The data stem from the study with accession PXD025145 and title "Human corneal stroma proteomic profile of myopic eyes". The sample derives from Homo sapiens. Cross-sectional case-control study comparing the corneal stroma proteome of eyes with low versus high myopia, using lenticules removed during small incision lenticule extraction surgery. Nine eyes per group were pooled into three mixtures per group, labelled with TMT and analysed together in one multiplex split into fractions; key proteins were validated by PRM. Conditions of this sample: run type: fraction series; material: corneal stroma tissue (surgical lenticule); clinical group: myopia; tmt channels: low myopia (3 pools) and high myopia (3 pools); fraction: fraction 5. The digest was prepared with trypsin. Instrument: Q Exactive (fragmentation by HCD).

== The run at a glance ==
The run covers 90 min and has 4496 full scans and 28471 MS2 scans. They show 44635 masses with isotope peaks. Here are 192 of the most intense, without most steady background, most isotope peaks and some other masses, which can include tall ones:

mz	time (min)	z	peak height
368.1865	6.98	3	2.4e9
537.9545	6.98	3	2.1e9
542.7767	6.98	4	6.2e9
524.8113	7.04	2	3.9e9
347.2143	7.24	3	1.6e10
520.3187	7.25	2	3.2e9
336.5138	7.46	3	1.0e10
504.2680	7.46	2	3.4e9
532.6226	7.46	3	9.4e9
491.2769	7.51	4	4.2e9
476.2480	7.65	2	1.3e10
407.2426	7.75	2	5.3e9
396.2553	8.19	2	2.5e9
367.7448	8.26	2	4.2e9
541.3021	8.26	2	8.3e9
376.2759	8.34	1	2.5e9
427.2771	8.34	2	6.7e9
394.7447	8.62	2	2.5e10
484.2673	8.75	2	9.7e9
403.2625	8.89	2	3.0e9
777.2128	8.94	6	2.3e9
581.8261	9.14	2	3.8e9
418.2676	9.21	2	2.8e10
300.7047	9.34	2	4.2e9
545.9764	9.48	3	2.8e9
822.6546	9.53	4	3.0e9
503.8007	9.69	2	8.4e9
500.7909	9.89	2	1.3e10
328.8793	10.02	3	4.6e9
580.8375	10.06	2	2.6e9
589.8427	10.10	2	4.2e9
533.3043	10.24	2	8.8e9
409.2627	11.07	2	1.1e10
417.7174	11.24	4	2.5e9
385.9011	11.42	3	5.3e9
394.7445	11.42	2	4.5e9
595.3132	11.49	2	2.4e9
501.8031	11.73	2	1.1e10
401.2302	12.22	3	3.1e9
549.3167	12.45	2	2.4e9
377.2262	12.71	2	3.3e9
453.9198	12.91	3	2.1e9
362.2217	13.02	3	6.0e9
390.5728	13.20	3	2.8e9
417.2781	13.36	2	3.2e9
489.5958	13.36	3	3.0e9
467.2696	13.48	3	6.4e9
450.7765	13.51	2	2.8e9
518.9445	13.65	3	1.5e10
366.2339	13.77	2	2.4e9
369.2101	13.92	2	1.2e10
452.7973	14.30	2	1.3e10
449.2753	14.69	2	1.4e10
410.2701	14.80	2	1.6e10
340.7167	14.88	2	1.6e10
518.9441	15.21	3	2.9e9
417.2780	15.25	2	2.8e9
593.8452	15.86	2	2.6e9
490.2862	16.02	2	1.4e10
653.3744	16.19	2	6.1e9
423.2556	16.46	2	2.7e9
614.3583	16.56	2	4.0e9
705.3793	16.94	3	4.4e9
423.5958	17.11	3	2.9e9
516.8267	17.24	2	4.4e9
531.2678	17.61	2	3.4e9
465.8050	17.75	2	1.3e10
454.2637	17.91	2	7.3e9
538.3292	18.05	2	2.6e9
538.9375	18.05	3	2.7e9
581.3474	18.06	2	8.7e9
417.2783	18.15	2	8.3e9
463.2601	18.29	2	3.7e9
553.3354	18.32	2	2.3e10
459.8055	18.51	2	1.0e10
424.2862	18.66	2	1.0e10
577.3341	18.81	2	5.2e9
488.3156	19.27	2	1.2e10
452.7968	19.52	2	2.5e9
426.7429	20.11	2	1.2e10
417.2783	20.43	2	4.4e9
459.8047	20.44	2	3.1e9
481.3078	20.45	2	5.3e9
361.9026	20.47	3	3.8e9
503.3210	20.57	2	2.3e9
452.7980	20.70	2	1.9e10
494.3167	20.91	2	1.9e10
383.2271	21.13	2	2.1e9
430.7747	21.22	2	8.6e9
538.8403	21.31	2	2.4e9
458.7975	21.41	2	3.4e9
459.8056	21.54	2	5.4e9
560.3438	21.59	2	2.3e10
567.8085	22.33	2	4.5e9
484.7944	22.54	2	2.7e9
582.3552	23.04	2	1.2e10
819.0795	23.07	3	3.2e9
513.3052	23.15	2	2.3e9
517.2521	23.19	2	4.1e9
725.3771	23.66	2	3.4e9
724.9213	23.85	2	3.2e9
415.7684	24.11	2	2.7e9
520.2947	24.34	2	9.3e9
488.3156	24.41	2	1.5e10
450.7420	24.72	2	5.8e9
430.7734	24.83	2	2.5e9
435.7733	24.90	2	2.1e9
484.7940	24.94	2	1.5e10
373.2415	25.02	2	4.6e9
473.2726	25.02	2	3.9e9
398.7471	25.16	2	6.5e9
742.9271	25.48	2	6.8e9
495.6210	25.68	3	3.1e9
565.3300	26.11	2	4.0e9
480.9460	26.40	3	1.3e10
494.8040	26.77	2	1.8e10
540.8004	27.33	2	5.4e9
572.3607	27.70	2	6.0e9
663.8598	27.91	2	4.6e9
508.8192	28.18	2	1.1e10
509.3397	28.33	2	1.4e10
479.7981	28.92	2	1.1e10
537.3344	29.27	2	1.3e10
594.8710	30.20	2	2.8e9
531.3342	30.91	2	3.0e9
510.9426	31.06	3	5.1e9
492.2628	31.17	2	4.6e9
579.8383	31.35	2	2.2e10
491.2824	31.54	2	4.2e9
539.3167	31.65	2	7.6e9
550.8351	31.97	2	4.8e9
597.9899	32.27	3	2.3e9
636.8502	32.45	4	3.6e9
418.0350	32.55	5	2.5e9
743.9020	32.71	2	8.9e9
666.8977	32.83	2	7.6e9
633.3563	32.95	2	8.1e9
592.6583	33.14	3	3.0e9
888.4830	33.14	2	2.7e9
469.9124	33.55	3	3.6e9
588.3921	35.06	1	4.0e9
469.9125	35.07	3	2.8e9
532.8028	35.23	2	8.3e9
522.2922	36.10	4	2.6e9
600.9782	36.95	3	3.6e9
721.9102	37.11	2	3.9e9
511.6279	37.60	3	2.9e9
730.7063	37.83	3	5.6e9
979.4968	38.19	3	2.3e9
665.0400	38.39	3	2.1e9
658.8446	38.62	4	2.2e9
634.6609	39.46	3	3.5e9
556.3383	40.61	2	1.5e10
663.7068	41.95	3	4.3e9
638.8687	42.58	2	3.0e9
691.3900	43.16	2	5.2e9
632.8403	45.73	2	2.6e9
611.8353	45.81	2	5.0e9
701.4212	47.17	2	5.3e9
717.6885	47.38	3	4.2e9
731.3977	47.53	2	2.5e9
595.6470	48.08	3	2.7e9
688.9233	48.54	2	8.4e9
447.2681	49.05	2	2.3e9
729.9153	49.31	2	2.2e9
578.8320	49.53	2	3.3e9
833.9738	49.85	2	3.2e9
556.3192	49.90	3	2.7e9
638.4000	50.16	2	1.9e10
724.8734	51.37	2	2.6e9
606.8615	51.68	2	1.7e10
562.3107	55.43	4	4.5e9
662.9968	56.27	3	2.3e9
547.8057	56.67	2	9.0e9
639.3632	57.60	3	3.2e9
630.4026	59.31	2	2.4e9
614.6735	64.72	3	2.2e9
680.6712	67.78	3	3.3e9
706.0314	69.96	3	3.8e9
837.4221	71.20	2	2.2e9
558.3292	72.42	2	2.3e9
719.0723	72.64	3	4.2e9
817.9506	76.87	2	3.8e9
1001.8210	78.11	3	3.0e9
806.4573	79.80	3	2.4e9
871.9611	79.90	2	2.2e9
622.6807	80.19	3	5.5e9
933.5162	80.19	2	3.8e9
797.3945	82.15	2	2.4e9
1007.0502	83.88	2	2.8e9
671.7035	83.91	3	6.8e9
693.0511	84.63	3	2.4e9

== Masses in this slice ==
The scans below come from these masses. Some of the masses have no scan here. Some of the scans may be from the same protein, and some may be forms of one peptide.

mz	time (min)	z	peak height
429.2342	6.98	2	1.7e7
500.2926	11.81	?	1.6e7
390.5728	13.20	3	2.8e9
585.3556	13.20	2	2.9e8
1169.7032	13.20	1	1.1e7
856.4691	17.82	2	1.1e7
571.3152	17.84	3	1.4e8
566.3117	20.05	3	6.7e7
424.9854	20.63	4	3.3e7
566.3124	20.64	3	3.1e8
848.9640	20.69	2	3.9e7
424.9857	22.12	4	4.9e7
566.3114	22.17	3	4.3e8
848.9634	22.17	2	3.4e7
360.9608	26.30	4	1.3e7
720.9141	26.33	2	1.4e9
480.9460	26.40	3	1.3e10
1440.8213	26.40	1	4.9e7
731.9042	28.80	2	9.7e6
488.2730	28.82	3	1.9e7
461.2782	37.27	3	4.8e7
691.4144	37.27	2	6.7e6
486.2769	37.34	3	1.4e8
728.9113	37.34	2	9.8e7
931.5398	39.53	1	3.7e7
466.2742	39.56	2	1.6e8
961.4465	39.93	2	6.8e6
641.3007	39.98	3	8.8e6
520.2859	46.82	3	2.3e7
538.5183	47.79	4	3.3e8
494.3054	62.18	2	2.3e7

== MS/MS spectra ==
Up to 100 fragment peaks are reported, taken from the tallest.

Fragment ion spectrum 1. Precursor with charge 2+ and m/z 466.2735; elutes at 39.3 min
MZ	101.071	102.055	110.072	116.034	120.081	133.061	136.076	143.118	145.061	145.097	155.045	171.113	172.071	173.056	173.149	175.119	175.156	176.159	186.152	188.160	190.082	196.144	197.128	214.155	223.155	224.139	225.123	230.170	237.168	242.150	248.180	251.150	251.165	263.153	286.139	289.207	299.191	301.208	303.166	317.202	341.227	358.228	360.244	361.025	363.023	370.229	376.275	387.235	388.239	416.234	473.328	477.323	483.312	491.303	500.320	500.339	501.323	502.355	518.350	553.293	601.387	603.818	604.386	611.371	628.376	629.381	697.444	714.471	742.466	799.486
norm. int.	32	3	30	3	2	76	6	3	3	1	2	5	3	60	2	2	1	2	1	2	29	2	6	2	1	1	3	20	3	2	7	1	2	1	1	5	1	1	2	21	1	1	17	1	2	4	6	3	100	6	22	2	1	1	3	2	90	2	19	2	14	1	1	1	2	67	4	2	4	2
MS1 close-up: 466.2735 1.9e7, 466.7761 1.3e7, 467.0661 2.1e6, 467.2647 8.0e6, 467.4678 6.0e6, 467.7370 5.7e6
Candidates:
1) [+229.1629]-SAIQLGN | almost certain, 99%
Source protein: Decorin (DCN, P07585)
Peaks accounted for: {"imm(Q)": 101.071, "y1-NH3": 116.034, "y1": 133.061, "internal-LG-CO": 143.118, "internal-LG": 171.113, "y2-H2O": 172.071, "y2-NH3": 173.056, "y2": 190.082, "internal-IQ-CO": 214.155, "cleaved tag": 230.170, "internal-IQ": 242.150, "y3-NH3": 286.139, "a1": 289.207, "y3": 303.166, "b1": 317.202, "a2": 360.244, "b2-H2O": 370.229, "b2": 388.239, "a3": 473.328, "b3-H2O": 483.312, "b3": 501.323, "a4": 601.387, "b4-H2O": 611.371, "b4": 629.381, "a5": 714.471, "b5": 742.466, "b6": 799.486}

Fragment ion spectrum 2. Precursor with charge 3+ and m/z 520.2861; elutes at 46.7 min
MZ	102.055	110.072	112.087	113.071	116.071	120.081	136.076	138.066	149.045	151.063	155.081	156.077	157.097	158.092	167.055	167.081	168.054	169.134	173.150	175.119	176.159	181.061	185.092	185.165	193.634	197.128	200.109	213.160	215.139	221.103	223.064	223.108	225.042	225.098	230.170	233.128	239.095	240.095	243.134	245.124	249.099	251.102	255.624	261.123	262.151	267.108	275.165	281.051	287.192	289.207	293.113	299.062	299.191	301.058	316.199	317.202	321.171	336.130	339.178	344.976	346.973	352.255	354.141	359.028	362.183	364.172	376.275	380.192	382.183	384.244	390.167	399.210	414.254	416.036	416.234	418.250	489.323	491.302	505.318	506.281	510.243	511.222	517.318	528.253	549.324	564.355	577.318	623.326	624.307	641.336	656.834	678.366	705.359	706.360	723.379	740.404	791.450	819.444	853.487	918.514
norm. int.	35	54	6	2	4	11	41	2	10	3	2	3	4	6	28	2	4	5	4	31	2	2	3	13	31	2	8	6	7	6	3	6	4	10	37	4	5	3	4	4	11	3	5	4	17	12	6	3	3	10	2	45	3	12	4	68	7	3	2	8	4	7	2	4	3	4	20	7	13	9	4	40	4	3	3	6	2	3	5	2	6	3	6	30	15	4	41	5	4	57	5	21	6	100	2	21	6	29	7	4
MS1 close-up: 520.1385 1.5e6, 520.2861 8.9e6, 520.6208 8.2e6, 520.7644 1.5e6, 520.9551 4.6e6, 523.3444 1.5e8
Candidates:
1) [+229.1629]-SPYQ[+0.9840]LVLQ[+0.9840]HSR | almost certain, 99%
Source protein: Transforming growth factor-beta-induced protein ig-h3 (TGFBI, Q15582)
Peaks accounted for: {"imm(H)": 110.072, "imm(R-NH3)": 112.087, "imm(Y)": 136.076, "y1-NH3": 158.092, "y1": 175.119, "internal-LV-CO": 185.165, "y3^2+": 200.109, "internal-LV": 213.160, "internal-Q[+0.9840]L-CO": 215.139, "internal-HS": 225.098, "cleaved tag": 230.170, "internal-PY-CO": 233.128, "internal-Q[+0.9840]L": 243.134, "y2-NH3": 245.124, "y4-H2O^2+": 255.624, "internal-PY": 261.123, "y2": 262.151, "internal-Q[+0.9840]H": 267.108, "a1": 289.207, "internal-YQ[+0.9840]": 293.113, "b1": 317.202, "y5^2+": 321.171, "internal-Q[+0.9840]HS-H2O": 336.130, "internal-Q[+0.9840]HS": 354.141, "internal-LQ[+0.9840]H": 380.192, "y3-NH3": 382.183, "internal-PYQ[+0.9840]": 390.167, "y3": 399.210, "b2": 414.254, "y4-H2O": 510.243, "y4-NH3": 511.222, "y4": 528.253, "a3": 549.324, "b3": 577.318, "y5-H2O": 623.326, "y5-NH3": 624.307, "y5": 641.336, "a4": 678.366, "b4": 706.360, "y6-NH3": 723.379, "y6": 740.404, "a5": 791.450, "b5": 819.444, "y7": 853.487, "b6": 918.514}

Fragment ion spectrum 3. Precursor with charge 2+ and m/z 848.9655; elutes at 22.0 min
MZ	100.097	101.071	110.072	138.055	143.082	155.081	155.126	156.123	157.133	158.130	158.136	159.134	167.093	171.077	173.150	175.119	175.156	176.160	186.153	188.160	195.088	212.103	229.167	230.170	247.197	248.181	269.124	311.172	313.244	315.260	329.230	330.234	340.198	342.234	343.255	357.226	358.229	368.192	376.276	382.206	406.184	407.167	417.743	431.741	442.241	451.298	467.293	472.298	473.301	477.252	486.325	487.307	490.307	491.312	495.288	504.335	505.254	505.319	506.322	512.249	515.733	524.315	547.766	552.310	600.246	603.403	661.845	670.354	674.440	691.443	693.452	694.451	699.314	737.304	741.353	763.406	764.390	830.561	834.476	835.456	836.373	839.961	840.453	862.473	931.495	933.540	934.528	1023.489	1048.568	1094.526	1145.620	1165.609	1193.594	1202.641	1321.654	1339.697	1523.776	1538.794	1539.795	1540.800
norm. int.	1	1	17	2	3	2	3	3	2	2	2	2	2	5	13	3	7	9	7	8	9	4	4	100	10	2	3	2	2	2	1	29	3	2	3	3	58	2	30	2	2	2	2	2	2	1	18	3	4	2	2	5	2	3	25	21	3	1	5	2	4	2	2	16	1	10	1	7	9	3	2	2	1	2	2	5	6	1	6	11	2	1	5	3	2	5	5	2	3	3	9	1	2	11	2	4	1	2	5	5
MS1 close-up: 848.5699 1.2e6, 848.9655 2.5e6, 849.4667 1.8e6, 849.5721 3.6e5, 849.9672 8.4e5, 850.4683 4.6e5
Candidates:
1) [+229.1629]-QHGPN[+0.9840]VC[+57.0215]AVQK[+229.1629] | highly likely, 95%
Source protein: Transforming growth factor-beta-induced protein ig-h3 (TGFBI, Q15582)
Peaks accounted for: {"imm(Q)": 101.071, "imm(H)": 110.072, "internal-GP": 155.081, "internal-HG-CO": 167.093, "internal-HG": 195.088, "cleaved tag": 230.170, "a1": 330.234, "b1": 358.229, "y1": 376.276, "internal-HGPN[+0.9840]": 407.167, "y5^2+": 417.743, "a2": 467.293, "y2-H2O": 486.325, "y2-NH3": 487.307, "b2": 495.288, "y2": 504.335, "b7^2+": 512.249, "a3": 524.315, "b8^2+": 547.766, "b3": 552.310, "y3": 603.403, "y10-NH3^2+": 661.845, "y10^2+": 670.354, "y4": 674.440, "b5": 764.390, "y5": 834.476, "parent-H2O^2+": 839.961, "parent-NH3^2+": 840.453, "y6": 933.540, "b7": 1023.489, "y7": 1048.568, "b8": 1094.526, "y8": 1145.620, "b9": 1193.594, "y9": 1202.641, "b10": 1321.654, "y10": 1339.697}

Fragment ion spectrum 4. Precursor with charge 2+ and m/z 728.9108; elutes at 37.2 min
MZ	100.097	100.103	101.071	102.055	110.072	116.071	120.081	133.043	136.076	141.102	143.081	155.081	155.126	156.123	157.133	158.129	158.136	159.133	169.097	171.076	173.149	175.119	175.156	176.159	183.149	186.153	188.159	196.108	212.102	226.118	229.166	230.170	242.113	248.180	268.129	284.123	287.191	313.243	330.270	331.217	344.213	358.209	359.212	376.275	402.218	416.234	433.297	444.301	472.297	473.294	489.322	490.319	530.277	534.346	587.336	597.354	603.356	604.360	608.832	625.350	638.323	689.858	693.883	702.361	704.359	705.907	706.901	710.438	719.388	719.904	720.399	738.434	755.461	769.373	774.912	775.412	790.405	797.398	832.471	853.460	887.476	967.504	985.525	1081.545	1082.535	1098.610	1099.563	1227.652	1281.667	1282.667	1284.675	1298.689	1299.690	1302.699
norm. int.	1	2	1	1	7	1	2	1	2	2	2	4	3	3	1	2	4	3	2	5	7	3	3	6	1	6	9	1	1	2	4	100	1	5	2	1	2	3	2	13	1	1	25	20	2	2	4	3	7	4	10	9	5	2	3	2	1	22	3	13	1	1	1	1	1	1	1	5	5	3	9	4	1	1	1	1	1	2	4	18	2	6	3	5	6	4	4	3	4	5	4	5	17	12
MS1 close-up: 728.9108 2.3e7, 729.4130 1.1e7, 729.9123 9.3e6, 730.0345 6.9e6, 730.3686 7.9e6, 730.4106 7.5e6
Candidates:
1) [+229.1629]-ELH[+15.9949]LDNNK[+229.1629] | highly likely, 90%
Source protein: Decorin (DCN, P07585) (or a close relative)
Peaks accounted for: {"imm(E)": 102.055, "imm(H)": 110.072, "cleaved tag": 230.170, "a1": 331.217, "b1": 359.212, "y1": 376.275, "a2": 444.301, "b2": 472.297, "y2-NH3": 473.294, "y2": 490.319, "y3-NH3": 587.336, "a3": 597.354, "y3": 604.360, "b3": 625.350, "y4-NH3": 702.361, "a4": 710.438, "y4": 719.388, "parent-H2O^2+": 719.904, "parent-NH3^2+": 720.399, "b4": 738.434, "y5": 832.471, "b5": 853.460, "b6": 967.504, "y6": 985.525, "b7": 1081.545, "y7": 1098.610}

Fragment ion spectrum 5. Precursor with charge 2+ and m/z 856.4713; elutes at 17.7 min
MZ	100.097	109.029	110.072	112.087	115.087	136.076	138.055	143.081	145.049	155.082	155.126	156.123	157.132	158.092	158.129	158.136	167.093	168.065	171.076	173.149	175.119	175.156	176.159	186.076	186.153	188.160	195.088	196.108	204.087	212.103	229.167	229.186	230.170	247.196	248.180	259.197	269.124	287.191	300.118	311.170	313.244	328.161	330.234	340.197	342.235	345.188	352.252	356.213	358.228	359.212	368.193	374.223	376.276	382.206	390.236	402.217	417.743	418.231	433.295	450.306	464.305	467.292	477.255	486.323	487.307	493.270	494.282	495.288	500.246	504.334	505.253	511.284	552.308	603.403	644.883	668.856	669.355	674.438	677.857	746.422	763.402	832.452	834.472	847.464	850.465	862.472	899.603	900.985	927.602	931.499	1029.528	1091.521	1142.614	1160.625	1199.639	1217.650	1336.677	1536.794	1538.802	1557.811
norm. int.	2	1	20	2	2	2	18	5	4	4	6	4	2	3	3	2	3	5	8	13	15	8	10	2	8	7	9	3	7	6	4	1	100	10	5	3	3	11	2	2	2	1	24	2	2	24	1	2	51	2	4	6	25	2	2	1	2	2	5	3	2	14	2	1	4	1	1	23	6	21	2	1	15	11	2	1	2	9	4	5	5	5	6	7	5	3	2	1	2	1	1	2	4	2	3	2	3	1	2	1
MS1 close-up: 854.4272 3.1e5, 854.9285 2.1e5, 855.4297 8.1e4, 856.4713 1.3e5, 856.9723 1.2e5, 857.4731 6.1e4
Candidates: none found

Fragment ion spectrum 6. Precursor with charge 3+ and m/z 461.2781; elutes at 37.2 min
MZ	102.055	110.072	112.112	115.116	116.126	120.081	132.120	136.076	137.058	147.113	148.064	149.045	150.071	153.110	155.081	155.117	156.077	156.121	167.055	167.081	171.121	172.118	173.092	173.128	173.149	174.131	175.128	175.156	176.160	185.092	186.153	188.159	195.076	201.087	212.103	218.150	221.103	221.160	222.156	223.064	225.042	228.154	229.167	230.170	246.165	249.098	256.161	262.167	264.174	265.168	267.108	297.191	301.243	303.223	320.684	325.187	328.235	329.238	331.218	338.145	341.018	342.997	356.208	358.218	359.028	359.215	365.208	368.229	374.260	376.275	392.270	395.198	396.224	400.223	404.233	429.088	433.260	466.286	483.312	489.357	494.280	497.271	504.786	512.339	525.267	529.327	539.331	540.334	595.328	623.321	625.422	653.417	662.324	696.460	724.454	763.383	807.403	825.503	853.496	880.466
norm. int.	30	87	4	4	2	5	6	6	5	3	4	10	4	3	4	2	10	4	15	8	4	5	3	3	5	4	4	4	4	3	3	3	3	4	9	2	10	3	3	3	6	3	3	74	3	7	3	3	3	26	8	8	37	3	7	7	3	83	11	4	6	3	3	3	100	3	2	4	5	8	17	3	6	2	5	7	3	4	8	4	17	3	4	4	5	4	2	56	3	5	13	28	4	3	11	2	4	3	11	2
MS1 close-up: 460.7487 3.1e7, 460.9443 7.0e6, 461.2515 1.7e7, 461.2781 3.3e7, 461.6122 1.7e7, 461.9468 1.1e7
Candidates:
1) [+229.1629]-VPGGLAEH[+15.9949]K[+229.1629] | highly likely, 90%
Source protein: Decorin (DCN, P07585)
Peaks accounted for: {"imm(E)": 102.055, "imm(H)": 110.072, "internal-PGG": 212.103, "cleaved tag": 230.170, "y2^2+": 265.168, "a1": 301.243, "y3-H2O^2+": 320.684, "internal-PGGL": 325.187, "b1": 329.238, "y4^2+": 365.208, "y1": 376.275, "internal-PGGLA": 396.224, "b3": 483.312, "a4": 512.339, "internal-PGGLAE": 525.267, "y2": 529.327, "b4": 540.334, "a5": 625.422, "b5": 653.417, "a6": 696.460, "b6": 724.454, "a7": 825.503, "b7": 853.496}

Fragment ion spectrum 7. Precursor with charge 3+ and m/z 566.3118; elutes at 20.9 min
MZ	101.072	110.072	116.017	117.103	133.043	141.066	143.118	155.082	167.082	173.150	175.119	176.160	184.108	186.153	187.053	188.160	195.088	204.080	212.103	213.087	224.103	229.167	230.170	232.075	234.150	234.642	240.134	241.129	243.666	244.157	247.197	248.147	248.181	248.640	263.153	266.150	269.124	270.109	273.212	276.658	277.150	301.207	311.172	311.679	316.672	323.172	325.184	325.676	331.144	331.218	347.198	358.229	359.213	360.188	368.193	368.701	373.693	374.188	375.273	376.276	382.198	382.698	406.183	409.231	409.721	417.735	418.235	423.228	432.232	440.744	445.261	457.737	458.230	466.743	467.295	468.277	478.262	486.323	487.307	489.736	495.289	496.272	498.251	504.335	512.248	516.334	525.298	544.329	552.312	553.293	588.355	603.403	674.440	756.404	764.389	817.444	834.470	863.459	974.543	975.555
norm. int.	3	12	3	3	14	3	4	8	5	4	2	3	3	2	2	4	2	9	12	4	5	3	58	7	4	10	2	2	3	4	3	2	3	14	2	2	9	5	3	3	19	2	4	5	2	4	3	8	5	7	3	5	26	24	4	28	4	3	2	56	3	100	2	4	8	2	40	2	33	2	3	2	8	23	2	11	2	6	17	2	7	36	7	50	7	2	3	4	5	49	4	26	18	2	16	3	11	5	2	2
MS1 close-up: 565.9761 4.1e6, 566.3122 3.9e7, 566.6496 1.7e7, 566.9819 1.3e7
Same neutral mass as scan 3, in a different charge state. A modification may sit on another residue here, which would move the fragments between the two sites. Recurring here: scan 3's b5, b7^2+, y1, y2, y3, y4, y5 and y5^2+.
Candidates:
1) [+229.1629]-Q[+0.9840]HGPNVC[+57.0215]AVQK[+229.1629] | highly likely, 95%
Source protein: Transforming growth factor-beta-induced protein ig-h3 (TGFBI, Q15582)
Peaks accounted for: {"imm(Q)": 101.072, "imm(H)": 110.072, "imm(C(cam))": 133.043, "internal-GP": 155.082, "internal-PN-CO": 184.108, "internal-HG": 195.088, "internal-C[+57.0215]A-CO": 204.080, "internal-PN": 212.103, "cleaved tag": 230.170, "internal-C[+57.0215]A": 232.075, "y2-NH3^2+": 244.157, "b2^2+": 248.640, "internal-GPN": 269.124, "b3^2+": 277.150, "internal-PNV": 311.172, "b4-H2O^2+": 316.672, "b4^2+": 325.676, "internal-VC[+57.0215]A": 331.144, "a1": 331.218, "b1": 359.213, "internal-GPNV": 368.193, "b5-H2O^2+": 373.693, "b5-NH3^2+": 374.188, "y1": 376.276, "b5^2+": 382.698, "internal-HGPN": 406.183, "y5^2+": 417.735, "b6-H2O^2+": 423.228, "b6^2+": 432.232, "a2": 468.277, "b2-H2O": 478.262, "y2-H2O": 486.323, "y2-NH3": 487.307, "b2": 496.272, "y2": 504.335, "b7^2+": 512.248, "a3": 525.298, "b3": 553.293, "y3": 603.403, "y4": 674.440, "b5": 764.389, "y5-NH3": 817.444, "y5": 834.470, "b6": 863.459}

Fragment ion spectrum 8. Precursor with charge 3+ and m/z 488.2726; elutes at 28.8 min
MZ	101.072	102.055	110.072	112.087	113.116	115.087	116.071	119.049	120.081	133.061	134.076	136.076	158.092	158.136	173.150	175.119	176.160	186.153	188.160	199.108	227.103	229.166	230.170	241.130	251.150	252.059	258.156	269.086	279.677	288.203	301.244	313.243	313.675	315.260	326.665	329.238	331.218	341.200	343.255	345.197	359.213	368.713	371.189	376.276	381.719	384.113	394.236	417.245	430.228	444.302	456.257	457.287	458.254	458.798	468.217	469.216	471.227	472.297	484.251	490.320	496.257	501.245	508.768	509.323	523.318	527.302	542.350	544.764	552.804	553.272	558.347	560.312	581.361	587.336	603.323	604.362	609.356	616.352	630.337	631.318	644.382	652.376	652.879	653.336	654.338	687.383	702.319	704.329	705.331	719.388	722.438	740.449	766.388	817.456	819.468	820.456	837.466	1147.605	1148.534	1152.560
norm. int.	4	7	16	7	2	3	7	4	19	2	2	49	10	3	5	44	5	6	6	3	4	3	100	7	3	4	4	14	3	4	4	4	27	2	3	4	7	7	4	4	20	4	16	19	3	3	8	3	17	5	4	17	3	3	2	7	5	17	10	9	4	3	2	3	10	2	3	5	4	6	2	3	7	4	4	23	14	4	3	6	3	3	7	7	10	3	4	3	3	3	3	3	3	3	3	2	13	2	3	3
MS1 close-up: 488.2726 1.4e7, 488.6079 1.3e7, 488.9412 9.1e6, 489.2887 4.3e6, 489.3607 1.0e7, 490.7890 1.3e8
Compared with scan 4, the neutral mass is about 5.99 Da heavier. Recurring here: scan 4's b1, b2, y1, y2 and y3.
Candidates:
1) [+229.1629]-ELHLDNNK[+229.1629] and a sodium ion in place of a proton (+21.982 Da), position not fixed by the fragments | highly likely, 90%
Source protein: Decorin (DCN, P07585) (or a close relative)
Peaks accounted for: {"imm(E)": 102.055, "imm(H)": 110.072, "cleaved tag": 230.170, "a1": 331.218, "b1": 359.213, "y4^2+": 371.189, "y1": 376.276, "b5^2+": 430.228, "a2": 444.302, "b2": 472.297, "y2": 490.320, "y6^2+": 496.257, "internal-LHLD[+21.9819]": 501.245, "y7^2+": 552.804, "a3": 581.361, "y3-NH3": 587.336, "y3": 604.362, "b3": 609.356, "b4": 722.438}

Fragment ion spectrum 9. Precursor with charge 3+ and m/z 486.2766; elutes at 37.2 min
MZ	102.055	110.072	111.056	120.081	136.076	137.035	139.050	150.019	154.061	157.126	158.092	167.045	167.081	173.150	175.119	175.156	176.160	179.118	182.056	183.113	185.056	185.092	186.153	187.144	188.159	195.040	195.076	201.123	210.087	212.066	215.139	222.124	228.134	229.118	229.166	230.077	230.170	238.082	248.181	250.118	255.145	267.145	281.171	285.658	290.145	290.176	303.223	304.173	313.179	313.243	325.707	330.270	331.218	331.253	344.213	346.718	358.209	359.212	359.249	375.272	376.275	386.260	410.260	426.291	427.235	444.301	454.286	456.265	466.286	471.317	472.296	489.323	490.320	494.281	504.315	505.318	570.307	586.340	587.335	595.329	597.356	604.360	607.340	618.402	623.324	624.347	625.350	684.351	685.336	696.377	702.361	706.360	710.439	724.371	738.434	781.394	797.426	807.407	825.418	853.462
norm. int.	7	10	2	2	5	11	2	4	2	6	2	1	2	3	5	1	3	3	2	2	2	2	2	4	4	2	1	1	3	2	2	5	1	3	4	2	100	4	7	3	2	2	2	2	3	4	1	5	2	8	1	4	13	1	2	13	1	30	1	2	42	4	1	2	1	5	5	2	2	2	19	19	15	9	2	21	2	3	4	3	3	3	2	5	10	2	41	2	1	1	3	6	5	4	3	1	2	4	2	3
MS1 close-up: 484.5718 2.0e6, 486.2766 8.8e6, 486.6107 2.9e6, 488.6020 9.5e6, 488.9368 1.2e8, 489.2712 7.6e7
The same neutral mass as scan 4, in a different charge state and at about the same time. The peaks in common include that scan's b1, b2, b3, b4, b5, y1, y2 and y3.
Candidates:
1) [+229.1629]-ELH[+15.9949]LDNNK[+229.1629] | highly likely, 90%
Source protein: Decorin (DCN, P07585) (or a close relative)
Peaks accounted for: {"imm(E)": 102.055, "imm(H)": 110.072, "cleaved tag": 230.170, "b3-H2O^2+": 304.173, "b3^2+": 313.179, "a1": 331.218, "b1": 359.212, "y1-NH3": 359.249, "y1": 376.275, "b5^2+": 427.235, "a2": 444.301, "b2-H2O": 454.286, "b2": 472.296, "y2": 490.320, "y3-NH3": 587.335, "a3": 597.356, "y3": 604.360, "b3-H2O": 607.340, "b3": 625.350, "y4-NH3": 702.361, "a4": 710.439, "b4": 738.434, "b5": 853.462}

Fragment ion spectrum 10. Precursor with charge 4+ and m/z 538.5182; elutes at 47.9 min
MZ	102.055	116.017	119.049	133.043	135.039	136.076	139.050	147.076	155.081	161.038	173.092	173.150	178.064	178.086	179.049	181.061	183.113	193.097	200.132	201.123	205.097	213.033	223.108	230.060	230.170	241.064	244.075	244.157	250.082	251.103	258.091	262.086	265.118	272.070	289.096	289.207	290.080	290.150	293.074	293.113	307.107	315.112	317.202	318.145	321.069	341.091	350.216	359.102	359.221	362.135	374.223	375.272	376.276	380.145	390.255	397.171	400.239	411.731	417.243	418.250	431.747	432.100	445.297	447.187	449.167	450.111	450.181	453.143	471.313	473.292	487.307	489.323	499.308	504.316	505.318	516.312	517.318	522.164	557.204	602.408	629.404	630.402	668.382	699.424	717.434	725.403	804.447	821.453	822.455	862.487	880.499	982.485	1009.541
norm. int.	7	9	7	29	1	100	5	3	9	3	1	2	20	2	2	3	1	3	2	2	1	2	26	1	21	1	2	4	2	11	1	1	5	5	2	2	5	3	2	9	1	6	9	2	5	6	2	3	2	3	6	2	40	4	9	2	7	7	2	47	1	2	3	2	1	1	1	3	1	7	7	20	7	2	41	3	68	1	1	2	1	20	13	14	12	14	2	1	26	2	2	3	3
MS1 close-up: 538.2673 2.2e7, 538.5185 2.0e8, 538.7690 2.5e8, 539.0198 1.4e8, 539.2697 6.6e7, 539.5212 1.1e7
Candidates:
1) [+229.1629]-STVISYEC[+57.0215]C[+57.0215]PGYEK[+229.1629] | almost certain, 99%
Source protein: Transforming growth factor-beta-induced protein ig-h3 (TGFBI, Q15582)
Peaks accounted for: {"imm(E)": 102.055, "imm(C(cam))": 133.043, "imm(Y)": 136.076, "internal-PG": 155.081, "internal-TV-H2O": 183.113, "internal-TV": 201.123, "internal-SY-CO": 223.108, "cleaved tag": 230.170, "y2-H2O^2+": 244.157, "internal-SY": 251.103, "internal-C[+57.0215]P": 258.091, "internal-EC[+57.0215]-CO": 262.086, "internal-YE-CO": 265.118, "internal-EC[+57.0215]-H2O": 272.070, "a1": 289.207, "internal-EC[+57.0215]": 290.080, "internal-C[+57.0215]C[+57.0215]-CO": 293.074, "internal-YE": 293.113, "internal-C[+57.0215]PG": 315.112, "b1": 317.202, "internal-PGY": 318.145, "internal-C[+57.0215]C[+57.0215]": 321.069, "internal-SYE-H2O": 362.135, "y1": 376.276, "internal-SYE": 380.145, "a2": 390.255, "b2-H2O": 400.239, "y5^2+": 411.731, "b2": 418.250, "internal-EC[+57.0215]C[+57.0215]-H2O": 432.100, "internal-PGYE": 447.187, "internal-EC[+57.0215]C[+57.0215]": 450.111, "internal-YEC[+57.0215]": 453.143, "y2-H2O": 487.307, "a3": 489.323, "b3-H2O": 499.308, "y2": 505.318, "b3": 517.318, "a4": 602.408, "b4": 630.402, "y3": 668.382, "b5-H2O": 699.424, "b5": 717.434, "y4": 725.403, "y5-H2O": 804.447, "y5": 822.455, "b6-H2O": 862.487, "b6": 880.499, "y6": 982.485, "b7": 1009.541}

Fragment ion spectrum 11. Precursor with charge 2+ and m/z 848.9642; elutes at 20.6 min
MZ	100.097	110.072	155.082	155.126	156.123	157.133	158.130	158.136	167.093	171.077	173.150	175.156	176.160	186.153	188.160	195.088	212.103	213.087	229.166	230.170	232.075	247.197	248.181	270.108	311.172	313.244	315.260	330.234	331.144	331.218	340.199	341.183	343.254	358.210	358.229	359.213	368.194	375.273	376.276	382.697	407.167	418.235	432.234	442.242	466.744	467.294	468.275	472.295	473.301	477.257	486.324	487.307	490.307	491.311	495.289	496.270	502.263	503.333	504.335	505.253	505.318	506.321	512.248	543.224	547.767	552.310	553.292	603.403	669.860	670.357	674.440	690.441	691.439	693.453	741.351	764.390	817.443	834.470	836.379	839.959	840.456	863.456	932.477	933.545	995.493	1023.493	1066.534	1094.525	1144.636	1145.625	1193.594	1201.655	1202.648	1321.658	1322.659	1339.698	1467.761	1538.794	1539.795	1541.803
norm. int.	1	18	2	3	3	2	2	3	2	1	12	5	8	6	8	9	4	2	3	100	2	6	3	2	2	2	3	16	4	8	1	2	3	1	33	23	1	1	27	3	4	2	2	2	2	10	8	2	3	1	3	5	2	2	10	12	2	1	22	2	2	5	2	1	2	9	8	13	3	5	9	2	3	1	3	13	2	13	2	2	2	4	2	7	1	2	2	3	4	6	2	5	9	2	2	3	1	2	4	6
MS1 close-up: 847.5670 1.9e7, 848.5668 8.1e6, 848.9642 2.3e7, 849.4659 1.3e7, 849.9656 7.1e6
Same neutral mass as scan 7, in a different charge state and at about the same time. A modification may sit on another residue here, which would move the fragments between the two sites. The peaks in common include that scan's b6, b6^2+, b7^2+, y1, y2, y3, y4 and y5.
Candidates:
1) [+229.1629]-QHGPN[+0.9840]VC[+57.0215]AVQK[+229.1629] | highly likely, 90%
2) [+229.1629]-Q[+0.9840]HGPNVC[+57.0215]AVQK[+229.1629] | less likely, 10%
The doubt is over which residue is modified.
Source protein: Transforming growth factor-beta-induced protein ig-h3 (TGFBI, Q15582)
Peaks accounted for (best match): {"imm(H)": 110.072, "internal-GP": 155.082, "internal-HG-CO": 167.093, "internal-HG": 195.088, "internal-PN[+0.9840]": 213.087, "cleaved tag": 230.170, "internal-C[+57.0215]A": 232.075, "internal-GPN[+0.9840]": 270.108, "a1": 330.234, "internal-VC[+57.0215]A": 331.144, "b1": 358.229, "y1": 376.276, "b5^2+": 382.697, "internal-HGPN[+0.9840]": 407.167, "b6^2+": 432.234, "a2": 467.294, "y2-H2O": 486.324, "y2-NH3": 487.307, "b2": 495.289, "y2": 504.335, "b7^2+": 512.248, "internal-PN[+0.9840]VC[+57.0215]A": 543.224, "b8^2+": 547.767, "b3": 552.310, "y3": 603.403, "y10^2+": 670.357, "y4": 674.440, "b5": 764.390, "y5-NH3": 817.443, "y5": 834.470, "parent-H2O^2+": 839.959, "parent-NH3^2+": 840.456, "b6": 863.456, "y6": 933.545, "a7": 995.493, "b7": 1023.493, "a8": 1066.534, "b8": 1094.525, "y8": 1145.625, "b9": 1193.594, "y9": 1202.648, "b10": 1321.658, "b10 isotope": 1322.659, "y10": 1339.698}

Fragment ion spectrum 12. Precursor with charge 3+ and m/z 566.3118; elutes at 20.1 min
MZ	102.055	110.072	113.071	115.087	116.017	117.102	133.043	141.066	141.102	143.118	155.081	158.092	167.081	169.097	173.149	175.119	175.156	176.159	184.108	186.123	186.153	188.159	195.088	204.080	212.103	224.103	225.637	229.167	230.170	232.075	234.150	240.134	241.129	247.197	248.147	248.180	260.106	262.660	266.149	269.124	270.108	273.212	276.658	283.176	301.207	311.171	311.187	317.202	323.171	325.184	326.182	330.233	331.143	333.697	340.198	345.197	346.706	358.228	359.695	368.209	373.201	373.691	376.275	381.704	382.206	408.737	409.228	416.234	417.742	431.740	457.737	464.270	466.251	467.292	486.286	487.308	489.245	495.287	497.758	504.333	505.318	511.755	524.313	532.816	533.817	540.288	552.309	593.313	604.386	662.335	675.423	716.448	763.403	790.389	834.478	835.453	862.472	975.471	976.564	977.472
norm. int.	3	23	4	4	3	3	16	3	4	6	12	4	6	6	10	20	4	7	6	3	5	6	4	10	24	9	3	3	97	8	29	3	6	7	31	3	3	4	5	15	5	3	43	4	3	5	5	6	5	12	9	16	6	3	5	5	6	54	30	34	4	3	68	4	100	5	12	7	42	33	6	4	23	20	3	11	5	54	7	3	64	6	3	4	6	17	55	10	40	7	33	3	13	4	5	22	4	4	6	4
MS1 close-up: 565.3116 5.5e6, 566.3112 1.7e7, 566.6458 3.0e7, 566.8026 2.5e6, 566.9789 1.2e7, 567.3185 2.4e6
The same neutral mass as scan 11, in a different charge state and at about the same time. A modification may sit on another residue here, which would move the fragments between the two sites. Recurring here: that scan's b1, b2, b3 and y1.
Candidates:
1) [+229.1629]-QHGPNVC[+57.0215]AVQ[+0.9840]K[+229.1629] | almost certain, 99%
Source protein: Transforming growth factor-beta-induced protein ig-h3 (TGFBI, Q15582)
Peaks accounted for: {"imm(H)": 110.072, "imm(C(cam))": 133.043, "internal-GP": 155.081, "internal-PN-CO": 184.108, "internal-HG": 195.088, "internal-C[+57.0215]A-CO": 204.080, "internal-PN": 212.103, "cleaved tag": 230.170, "internal-C[+57.0215]A": 232.075, "b2^2+": 248.147, "internal-VC[+57.0215]": 260.106, "internal-GPN": 269.124, "b3^2+": 276.658, "internal-PNV": 311.171, "b4^2+": 325.184, "a1": 330.233, "internal-VC[+57.0215]A": 331.143, "b1": 358.228, "b5-H2O^2+": 373.201, "b5-NH3^2+": 373.691, "y1": 376.275, "b5^2+": 382.206, "b6^2+": 431.740, "a2": 467.292, "y2-H2O": 487.308, "b2": 495.287, "y2": 505.318, "b7^2+": 511.755, "a3": 524.313, "b3": 552.309, "y9-NH3^2+": 593.313, "y3": 604.386, "y4": 675.423, "b5": 763.403, "a6": 834.478, "y5": 835.453, "b6": 862.472}

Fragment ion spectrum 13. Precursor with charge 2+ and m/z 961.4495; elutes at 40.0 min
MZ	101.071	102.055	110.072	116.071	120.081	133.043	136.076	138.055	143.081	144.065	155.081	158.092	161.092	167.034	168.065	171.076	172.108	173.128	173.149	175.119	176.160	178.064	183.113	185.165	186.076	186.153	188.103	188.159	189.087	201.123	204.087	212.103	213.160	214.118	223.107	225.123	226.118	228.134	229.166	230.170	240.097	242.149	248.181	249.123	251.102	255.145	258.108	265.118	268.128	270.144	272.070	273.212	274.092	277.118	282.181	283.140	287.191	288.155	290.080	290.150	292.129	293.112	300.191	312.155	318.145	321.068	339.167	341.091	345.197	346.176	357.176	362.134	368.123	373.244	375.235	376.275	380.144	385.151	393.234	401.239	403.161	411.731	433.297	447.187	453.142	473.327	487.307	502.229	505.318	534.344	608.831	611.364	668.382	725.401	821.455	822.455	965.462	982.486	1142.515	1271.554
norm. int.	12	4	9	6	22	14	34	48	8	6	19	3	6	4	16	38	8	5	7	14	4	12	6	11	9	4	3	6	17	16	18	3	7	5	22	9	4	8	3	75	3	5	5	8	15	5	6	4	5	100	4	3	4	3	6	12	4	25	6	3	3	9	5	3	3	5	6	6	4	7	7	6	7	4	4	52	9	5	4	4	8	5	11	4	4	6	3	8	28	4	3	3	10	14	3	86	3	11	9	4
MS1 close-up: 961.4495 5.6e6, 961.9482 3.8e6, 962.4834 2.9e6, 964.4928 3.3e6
Relative to scan 10, the neutral mass is about 229.16 Da lighter. The peaks in common include scan 10's y1, y2, y3, y4, y5 and y6. Shifted by that mass: scan 10's b2 to 189.087, b3 to 288.155, b4 to 401.239.
Candidates:
1) STVISYEC[+57.0215]C[+57.0215]PGYEK[+229.1629] | almost certain, 99%
Source protein: Transforming growth factor-beta-induced protein ig-h3 (TGFBI, Q15582)
Peaks accounted for: {"imm(E)": 102.055, "imm(C(cam))": 133.043, "imm(Y)": 136.076, "a2": 161.092, "b2-H2O": 171.076, "b2": 189.087, "cleaved tag": 230.170, "b3-H2O": 270.144, "internal-VIS-H2O": 282.181, "b3": 288.155, "internal-VIS": 300.191, "internal-PGY": 318.145, "internal-SYE-H2O": 362.134, "a4": 373.244, "y1": 376.275, "internal-SYE": 380.144, "b4": 401.239, "internal-PGYE": 447.187, "internal-YEC[+57.0215]": 453.142, "y2-H2O": 487.307, "y2": 505.318, "y3": 668.382, "y4": 725.401, "y5": 822.455, "y6-NH3": 965.462, "y6": 982.486, "y7": 1142.515, "y8": 1271.554}

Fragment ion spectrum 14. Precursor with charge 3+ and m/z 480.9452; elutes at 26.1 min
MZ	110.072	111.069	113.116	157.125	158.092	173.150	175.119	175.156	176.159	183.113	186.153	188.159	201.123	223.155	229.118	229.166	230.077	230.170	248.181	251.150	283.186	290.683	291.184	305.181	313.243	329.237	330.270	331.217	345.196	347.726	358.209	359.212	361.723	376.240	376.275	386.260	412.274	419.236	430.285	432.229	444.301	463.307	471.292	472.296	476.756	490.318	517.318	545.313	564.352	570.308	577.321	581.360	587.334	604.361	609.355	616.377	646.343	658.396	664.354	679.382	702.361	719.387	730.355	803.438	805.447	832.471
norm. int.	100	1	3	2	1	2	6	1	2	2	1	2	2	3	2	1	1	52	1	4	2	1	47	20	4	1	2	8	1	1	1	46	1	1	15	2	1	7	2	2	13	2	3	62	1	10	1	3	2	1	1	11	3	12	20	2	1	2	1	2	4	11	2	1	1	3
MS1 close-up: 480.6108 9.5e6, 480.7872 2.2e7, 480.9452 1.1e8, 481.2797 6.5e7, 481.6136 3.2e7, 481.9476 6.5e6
Compared with scan 4, this peptide measures about 15.99 Da lighter. The peaks in common include that scan's b1, b2, y1, y2, y3, y4 and y5. Shifted by that mass: scan 4's b3 to 609.355.
Candidates:
1) [+229.1629]-ELHLDNNK[+229.1629] | almost certain, 99%
Source protein: Decorin (DCN, P07585) (or a close relative)
Peaks accounted for: {"imm(H)": 110.072, "internal-LD-CO": 201.123, "internal-LH-CO": 223.155, "internal-LD": 229.118, "internal-DN": 230.077, "cleaved tag": 230.170, "internal-LH": 251.150, "b3^2+": 305.181, "a1": 331.217, "b1": 359.212, "b4^2+": 361.723, "y1": 376.275, "b5^2+": 419.236, "a2": 444.301, "b2": 472.296, "y6-NH3^2+": 476.756, "y2": 490.318, "a3": 581.360, "y3-NH3": 587.334, "y3": 604.361, "b3": 609.355, "y4-NH3": 702.361, "y4": 719.387, "y5": 832.471}

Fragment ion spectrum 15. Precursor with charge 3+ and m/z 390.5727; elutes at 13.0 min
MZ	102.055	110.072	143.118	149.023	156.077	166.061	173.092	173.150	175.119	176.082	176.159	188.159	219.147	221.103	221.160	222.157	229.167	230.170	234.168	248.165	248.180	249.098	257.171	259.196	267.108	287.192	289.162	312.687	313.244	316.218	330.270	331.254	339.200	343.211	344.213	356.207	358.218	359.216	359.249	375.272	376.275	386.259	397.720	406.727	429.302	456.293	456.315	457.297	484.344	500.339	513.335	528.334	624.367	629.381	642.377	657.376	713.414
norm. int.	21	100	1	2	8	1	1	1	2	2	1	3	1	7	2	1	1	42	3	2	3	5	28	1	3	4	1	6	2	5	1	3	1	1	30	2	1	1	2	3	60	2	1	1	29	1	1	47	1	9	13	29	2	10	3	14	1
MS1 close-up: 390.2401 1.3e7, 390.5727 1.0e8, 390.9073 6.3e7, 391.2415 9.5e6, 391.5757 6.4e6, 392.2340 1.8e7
Candidates:
1) [+229.1629]-GGLAEHK[+229.1629] | almost certain, 99%
Source protein: Decorin (DCN, P07585)
Peaks accounted for: {"imm(E)": 102.055, "imm(H)": 110.072, "cleaved tag": 230.170, "internal-EH-H2O": 249.098, "y2^2+": 257.171, "a1": 259.196, "internal-EH": 267.108, "b1": 287.192, "y3-H2O^2+": 312.687, "a2": 316.218, "b2": 344.213, "y1-NH3": 359.249, "y1": 376.275, "b6^2+": 397.720, "a3": 429.302, "b3": 457.297, "a4": 500.339, "y2": 513.335, "b4": 528.334, "y3-H2O": 624.367, "a5": 629.381, "y3": 642.377, "b5": 657.376, "y4": 713.414}

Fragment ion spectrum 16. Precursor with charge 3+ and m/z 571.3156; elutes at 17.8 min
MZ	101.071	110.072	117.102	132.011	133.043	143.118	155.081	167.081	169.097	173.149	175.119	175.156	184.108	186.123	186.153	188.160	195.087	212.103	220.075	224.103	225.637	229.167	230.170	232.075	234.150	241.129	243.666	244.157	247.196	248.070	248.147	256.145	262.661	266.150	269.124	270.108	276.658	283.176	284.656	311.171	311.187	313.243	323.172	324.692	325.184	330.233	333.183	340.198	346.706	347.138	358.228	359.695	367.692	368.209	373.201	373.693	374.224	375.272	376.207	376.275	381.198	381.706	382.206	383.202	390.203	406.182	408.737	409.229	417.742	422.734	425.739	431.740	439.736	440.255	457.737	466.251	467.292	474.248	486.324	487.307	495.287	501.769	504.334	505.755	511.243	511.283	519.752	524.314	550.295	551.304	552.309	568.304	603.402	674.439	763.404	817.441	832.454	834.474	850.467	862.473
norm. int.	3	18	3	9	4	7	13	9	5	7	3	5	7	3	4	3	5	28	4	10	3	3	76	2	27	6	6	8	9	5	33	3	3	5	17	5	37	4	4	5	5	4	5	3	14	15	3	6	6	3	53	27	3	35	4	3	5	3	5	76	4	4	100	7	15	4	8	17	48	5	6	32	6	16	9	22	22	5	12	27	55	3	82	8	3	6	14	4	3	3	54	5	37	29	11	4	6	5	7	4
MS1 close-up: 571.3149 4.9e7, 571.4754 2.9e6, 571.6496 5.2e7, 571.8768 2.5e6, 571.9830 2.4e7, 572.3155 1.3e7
Against scan 3, this peptide measures about 15.01 Da heavier. The peaks in common include scan 3's b2, b3, y1, y2, y3, y4, y5 and y5^2+. Shifted by that mass, divided by the ion's charge: that scan's b7^2+ to 519.752.
Candidates:
1) [+229.1629]-QHGP[+15.9949]NVC[+57.0215]AVQK[+229.1629] | about even, 50%
Source protein: Transforming growth factor-beta-induced protein ig-h3 (TGFBI, Q15582), if the peptide is right
Peaks accounted for: {"imm(Q)": 101.071, "imm(H)": 110.072, "imm(C(cam))": 133.043, "internal-HG": 195.087, "cleaved tag": 230.170, "internal-C[+57.0215]A": 232.075, "y2-NH3^2+": 244.157, "b2^2+": 248.147, "b3^2+": 276.658, "a1": 330.233, "b4^2+": 333.183, "b1": 358.228, "y1": 376.275, "b5-H2O^2+": 381.198, "b5^2+": 390.203, "y5-NH3^2+": 409.229, "y5^2+": 417.742, "b6^2+": 439.736, "a2": 467.292, "y2-H2O": 486.324, "y2-NH3": 487.307, "b2": 495.287, "y2": 504.334, "b7-NH3^2+": 511.243, "b7^2+": 519.752, "a3": 524.314, "b3": 552.309, "y3": 603.402, "y4": 674.439, "y5-NH3": 817.441, "y5": 834.474}

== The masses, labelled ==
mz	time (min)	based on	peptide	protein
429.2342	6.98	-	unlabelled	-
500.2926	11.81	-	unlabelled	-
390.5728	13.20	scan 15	[+229.1629]-GGLAEHK[+229.1629]	DCN
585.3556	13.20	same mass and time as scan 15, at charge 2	[+229.1629]-GGLAEHK[+229.1629]	DCN
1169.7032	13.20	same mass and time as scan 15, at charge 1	[+229.1629]-GGLAEHK[+229.1629]	DCN
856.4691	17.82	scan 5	unlabelled	-
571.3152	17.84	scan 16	[+229.1629]-QHGP[+15.9949]NVC[+57.0215]AVQK[+229.1629] (uncertain)	TGFBI, if the peptide is right
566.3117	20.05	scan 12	[+229.1629]-QHGPNVC[+57.0215]AVQ[+0.9840]K[+229.1629]	TGFBI
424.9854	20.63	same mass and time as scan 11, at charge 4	[+229.1629]-QHGPN[+0.9840]VC[+57.0215]AVQK[+229.1629] (site uncertain)	TGFBI
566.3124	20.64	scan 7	[+229.1629]-Q[+0.9840]HGPNVC[+57.0215]AVQK[+229.1629]	TGFBI
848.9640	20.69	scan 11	[+229.1629]-QHGPN[+0.9840]VC[+57.0215]AVQK[+229.1629] (site uncertain)	TGFBI
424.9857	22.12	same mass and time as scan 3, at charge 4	[+229.1629]-QHGPN[+0.9840]VC[+57.0215]AVQK[+229.1629]	TGFBI
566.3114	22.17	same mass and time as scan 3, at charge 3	[+229.1629]-QHGPN[+0.9840]VC[+57.0215]AVQK[+229.1629]	TGFBI
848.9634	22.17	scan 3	[+229.1629]-QHGPN[+0.9840]VC[+57.0215]AVQK[+229.1629]	TGFBI
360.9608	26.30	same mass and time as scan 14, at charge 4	[+229.1629]-ELHLDNNK[+229.1629]	DCN (or a close relative)
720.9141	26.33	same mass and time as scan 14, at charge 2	[+229.1629]-ELHLDNNK[+229.1629]	DCN (or a close relative)
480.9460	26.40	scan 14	[+229.1629]-ELHLDNNK[+229.1629]	DCN (or a close relative)
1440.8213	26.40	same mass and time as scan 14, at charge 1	[+229.1629]-ELHLDNNK[+229.1629]	DCN (or a close relative)
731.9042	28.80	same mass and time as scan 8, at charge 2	[+229.1629]-ELHLDNNK[+229.1629] with a sodium ion in place of a proton (+21.982 Da); the site is not settled	DCN (or a close relative)
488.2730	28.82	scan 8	[+229.1629]-ELHLDNNK[+229.1629], carrying a sodium ion in place of a proton (+21.982 Da) at an undetermined site	DCN (or a close relative)
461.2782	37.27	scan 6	[+229.1629]-VPGGLAEH[+15.9949]K[+229.1629]	DCN
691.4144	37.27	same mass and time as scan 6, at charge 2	[+229.1629]-VPGGLAEH[+15.9949]K[+229.1629]	DCN
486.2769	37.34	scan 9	[+229.1629]-ELH[+15.9949]LDNNK[+229.1629]	DCN (or a close relative)
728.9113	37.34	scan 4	[+229.1629]-ELH[+15.9949]LDNNK[+229.1629]	DCN (or a close relative)
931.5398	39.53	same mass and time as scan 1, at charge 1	[+229.1629]-SAIQLGN	DCN
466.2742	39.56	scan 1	[+229.1629]-SAIQLGN	DCN
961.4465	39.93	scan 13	STVISYEC[+57.0215]C[+57.0215]PGYEK[+229.1629]	TGFBI
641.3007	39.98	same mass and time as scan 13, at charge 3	STVISYEC[+57.0215]C[+57.0215]PGYEK[+229.1629]	TGFBI
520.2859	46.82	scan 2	[+229.1629]-SPYQ[+0.9840]LVLQ[+0.9840]HSR	TGFBI
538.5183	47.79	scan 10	[+229.1629]-STVISYEC[+57.0215]C[+57.0215]PGYEK[+229.1629]	TGFBI
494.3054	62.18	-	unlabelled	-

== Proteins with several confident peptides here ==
- Scans 1, 4, 6, 8, 9, 14 and 15: 4 peptides of Decorin (DCN, P07585). These scans cover residues 273-280, 284-292 and 351-357 of its 359 residues. 1 of the peptides could also come from a close relative.
- Scans 2, 3, 7, 10, 11, 12 and 13: 3 peptides of Transforming growth factor-beta-induced protein ig-h3 (TGFBI, Q15582). These scans cover residues 28-38, 43-53 and 77-90 of its 683 residues. Scan 16 may belong here too.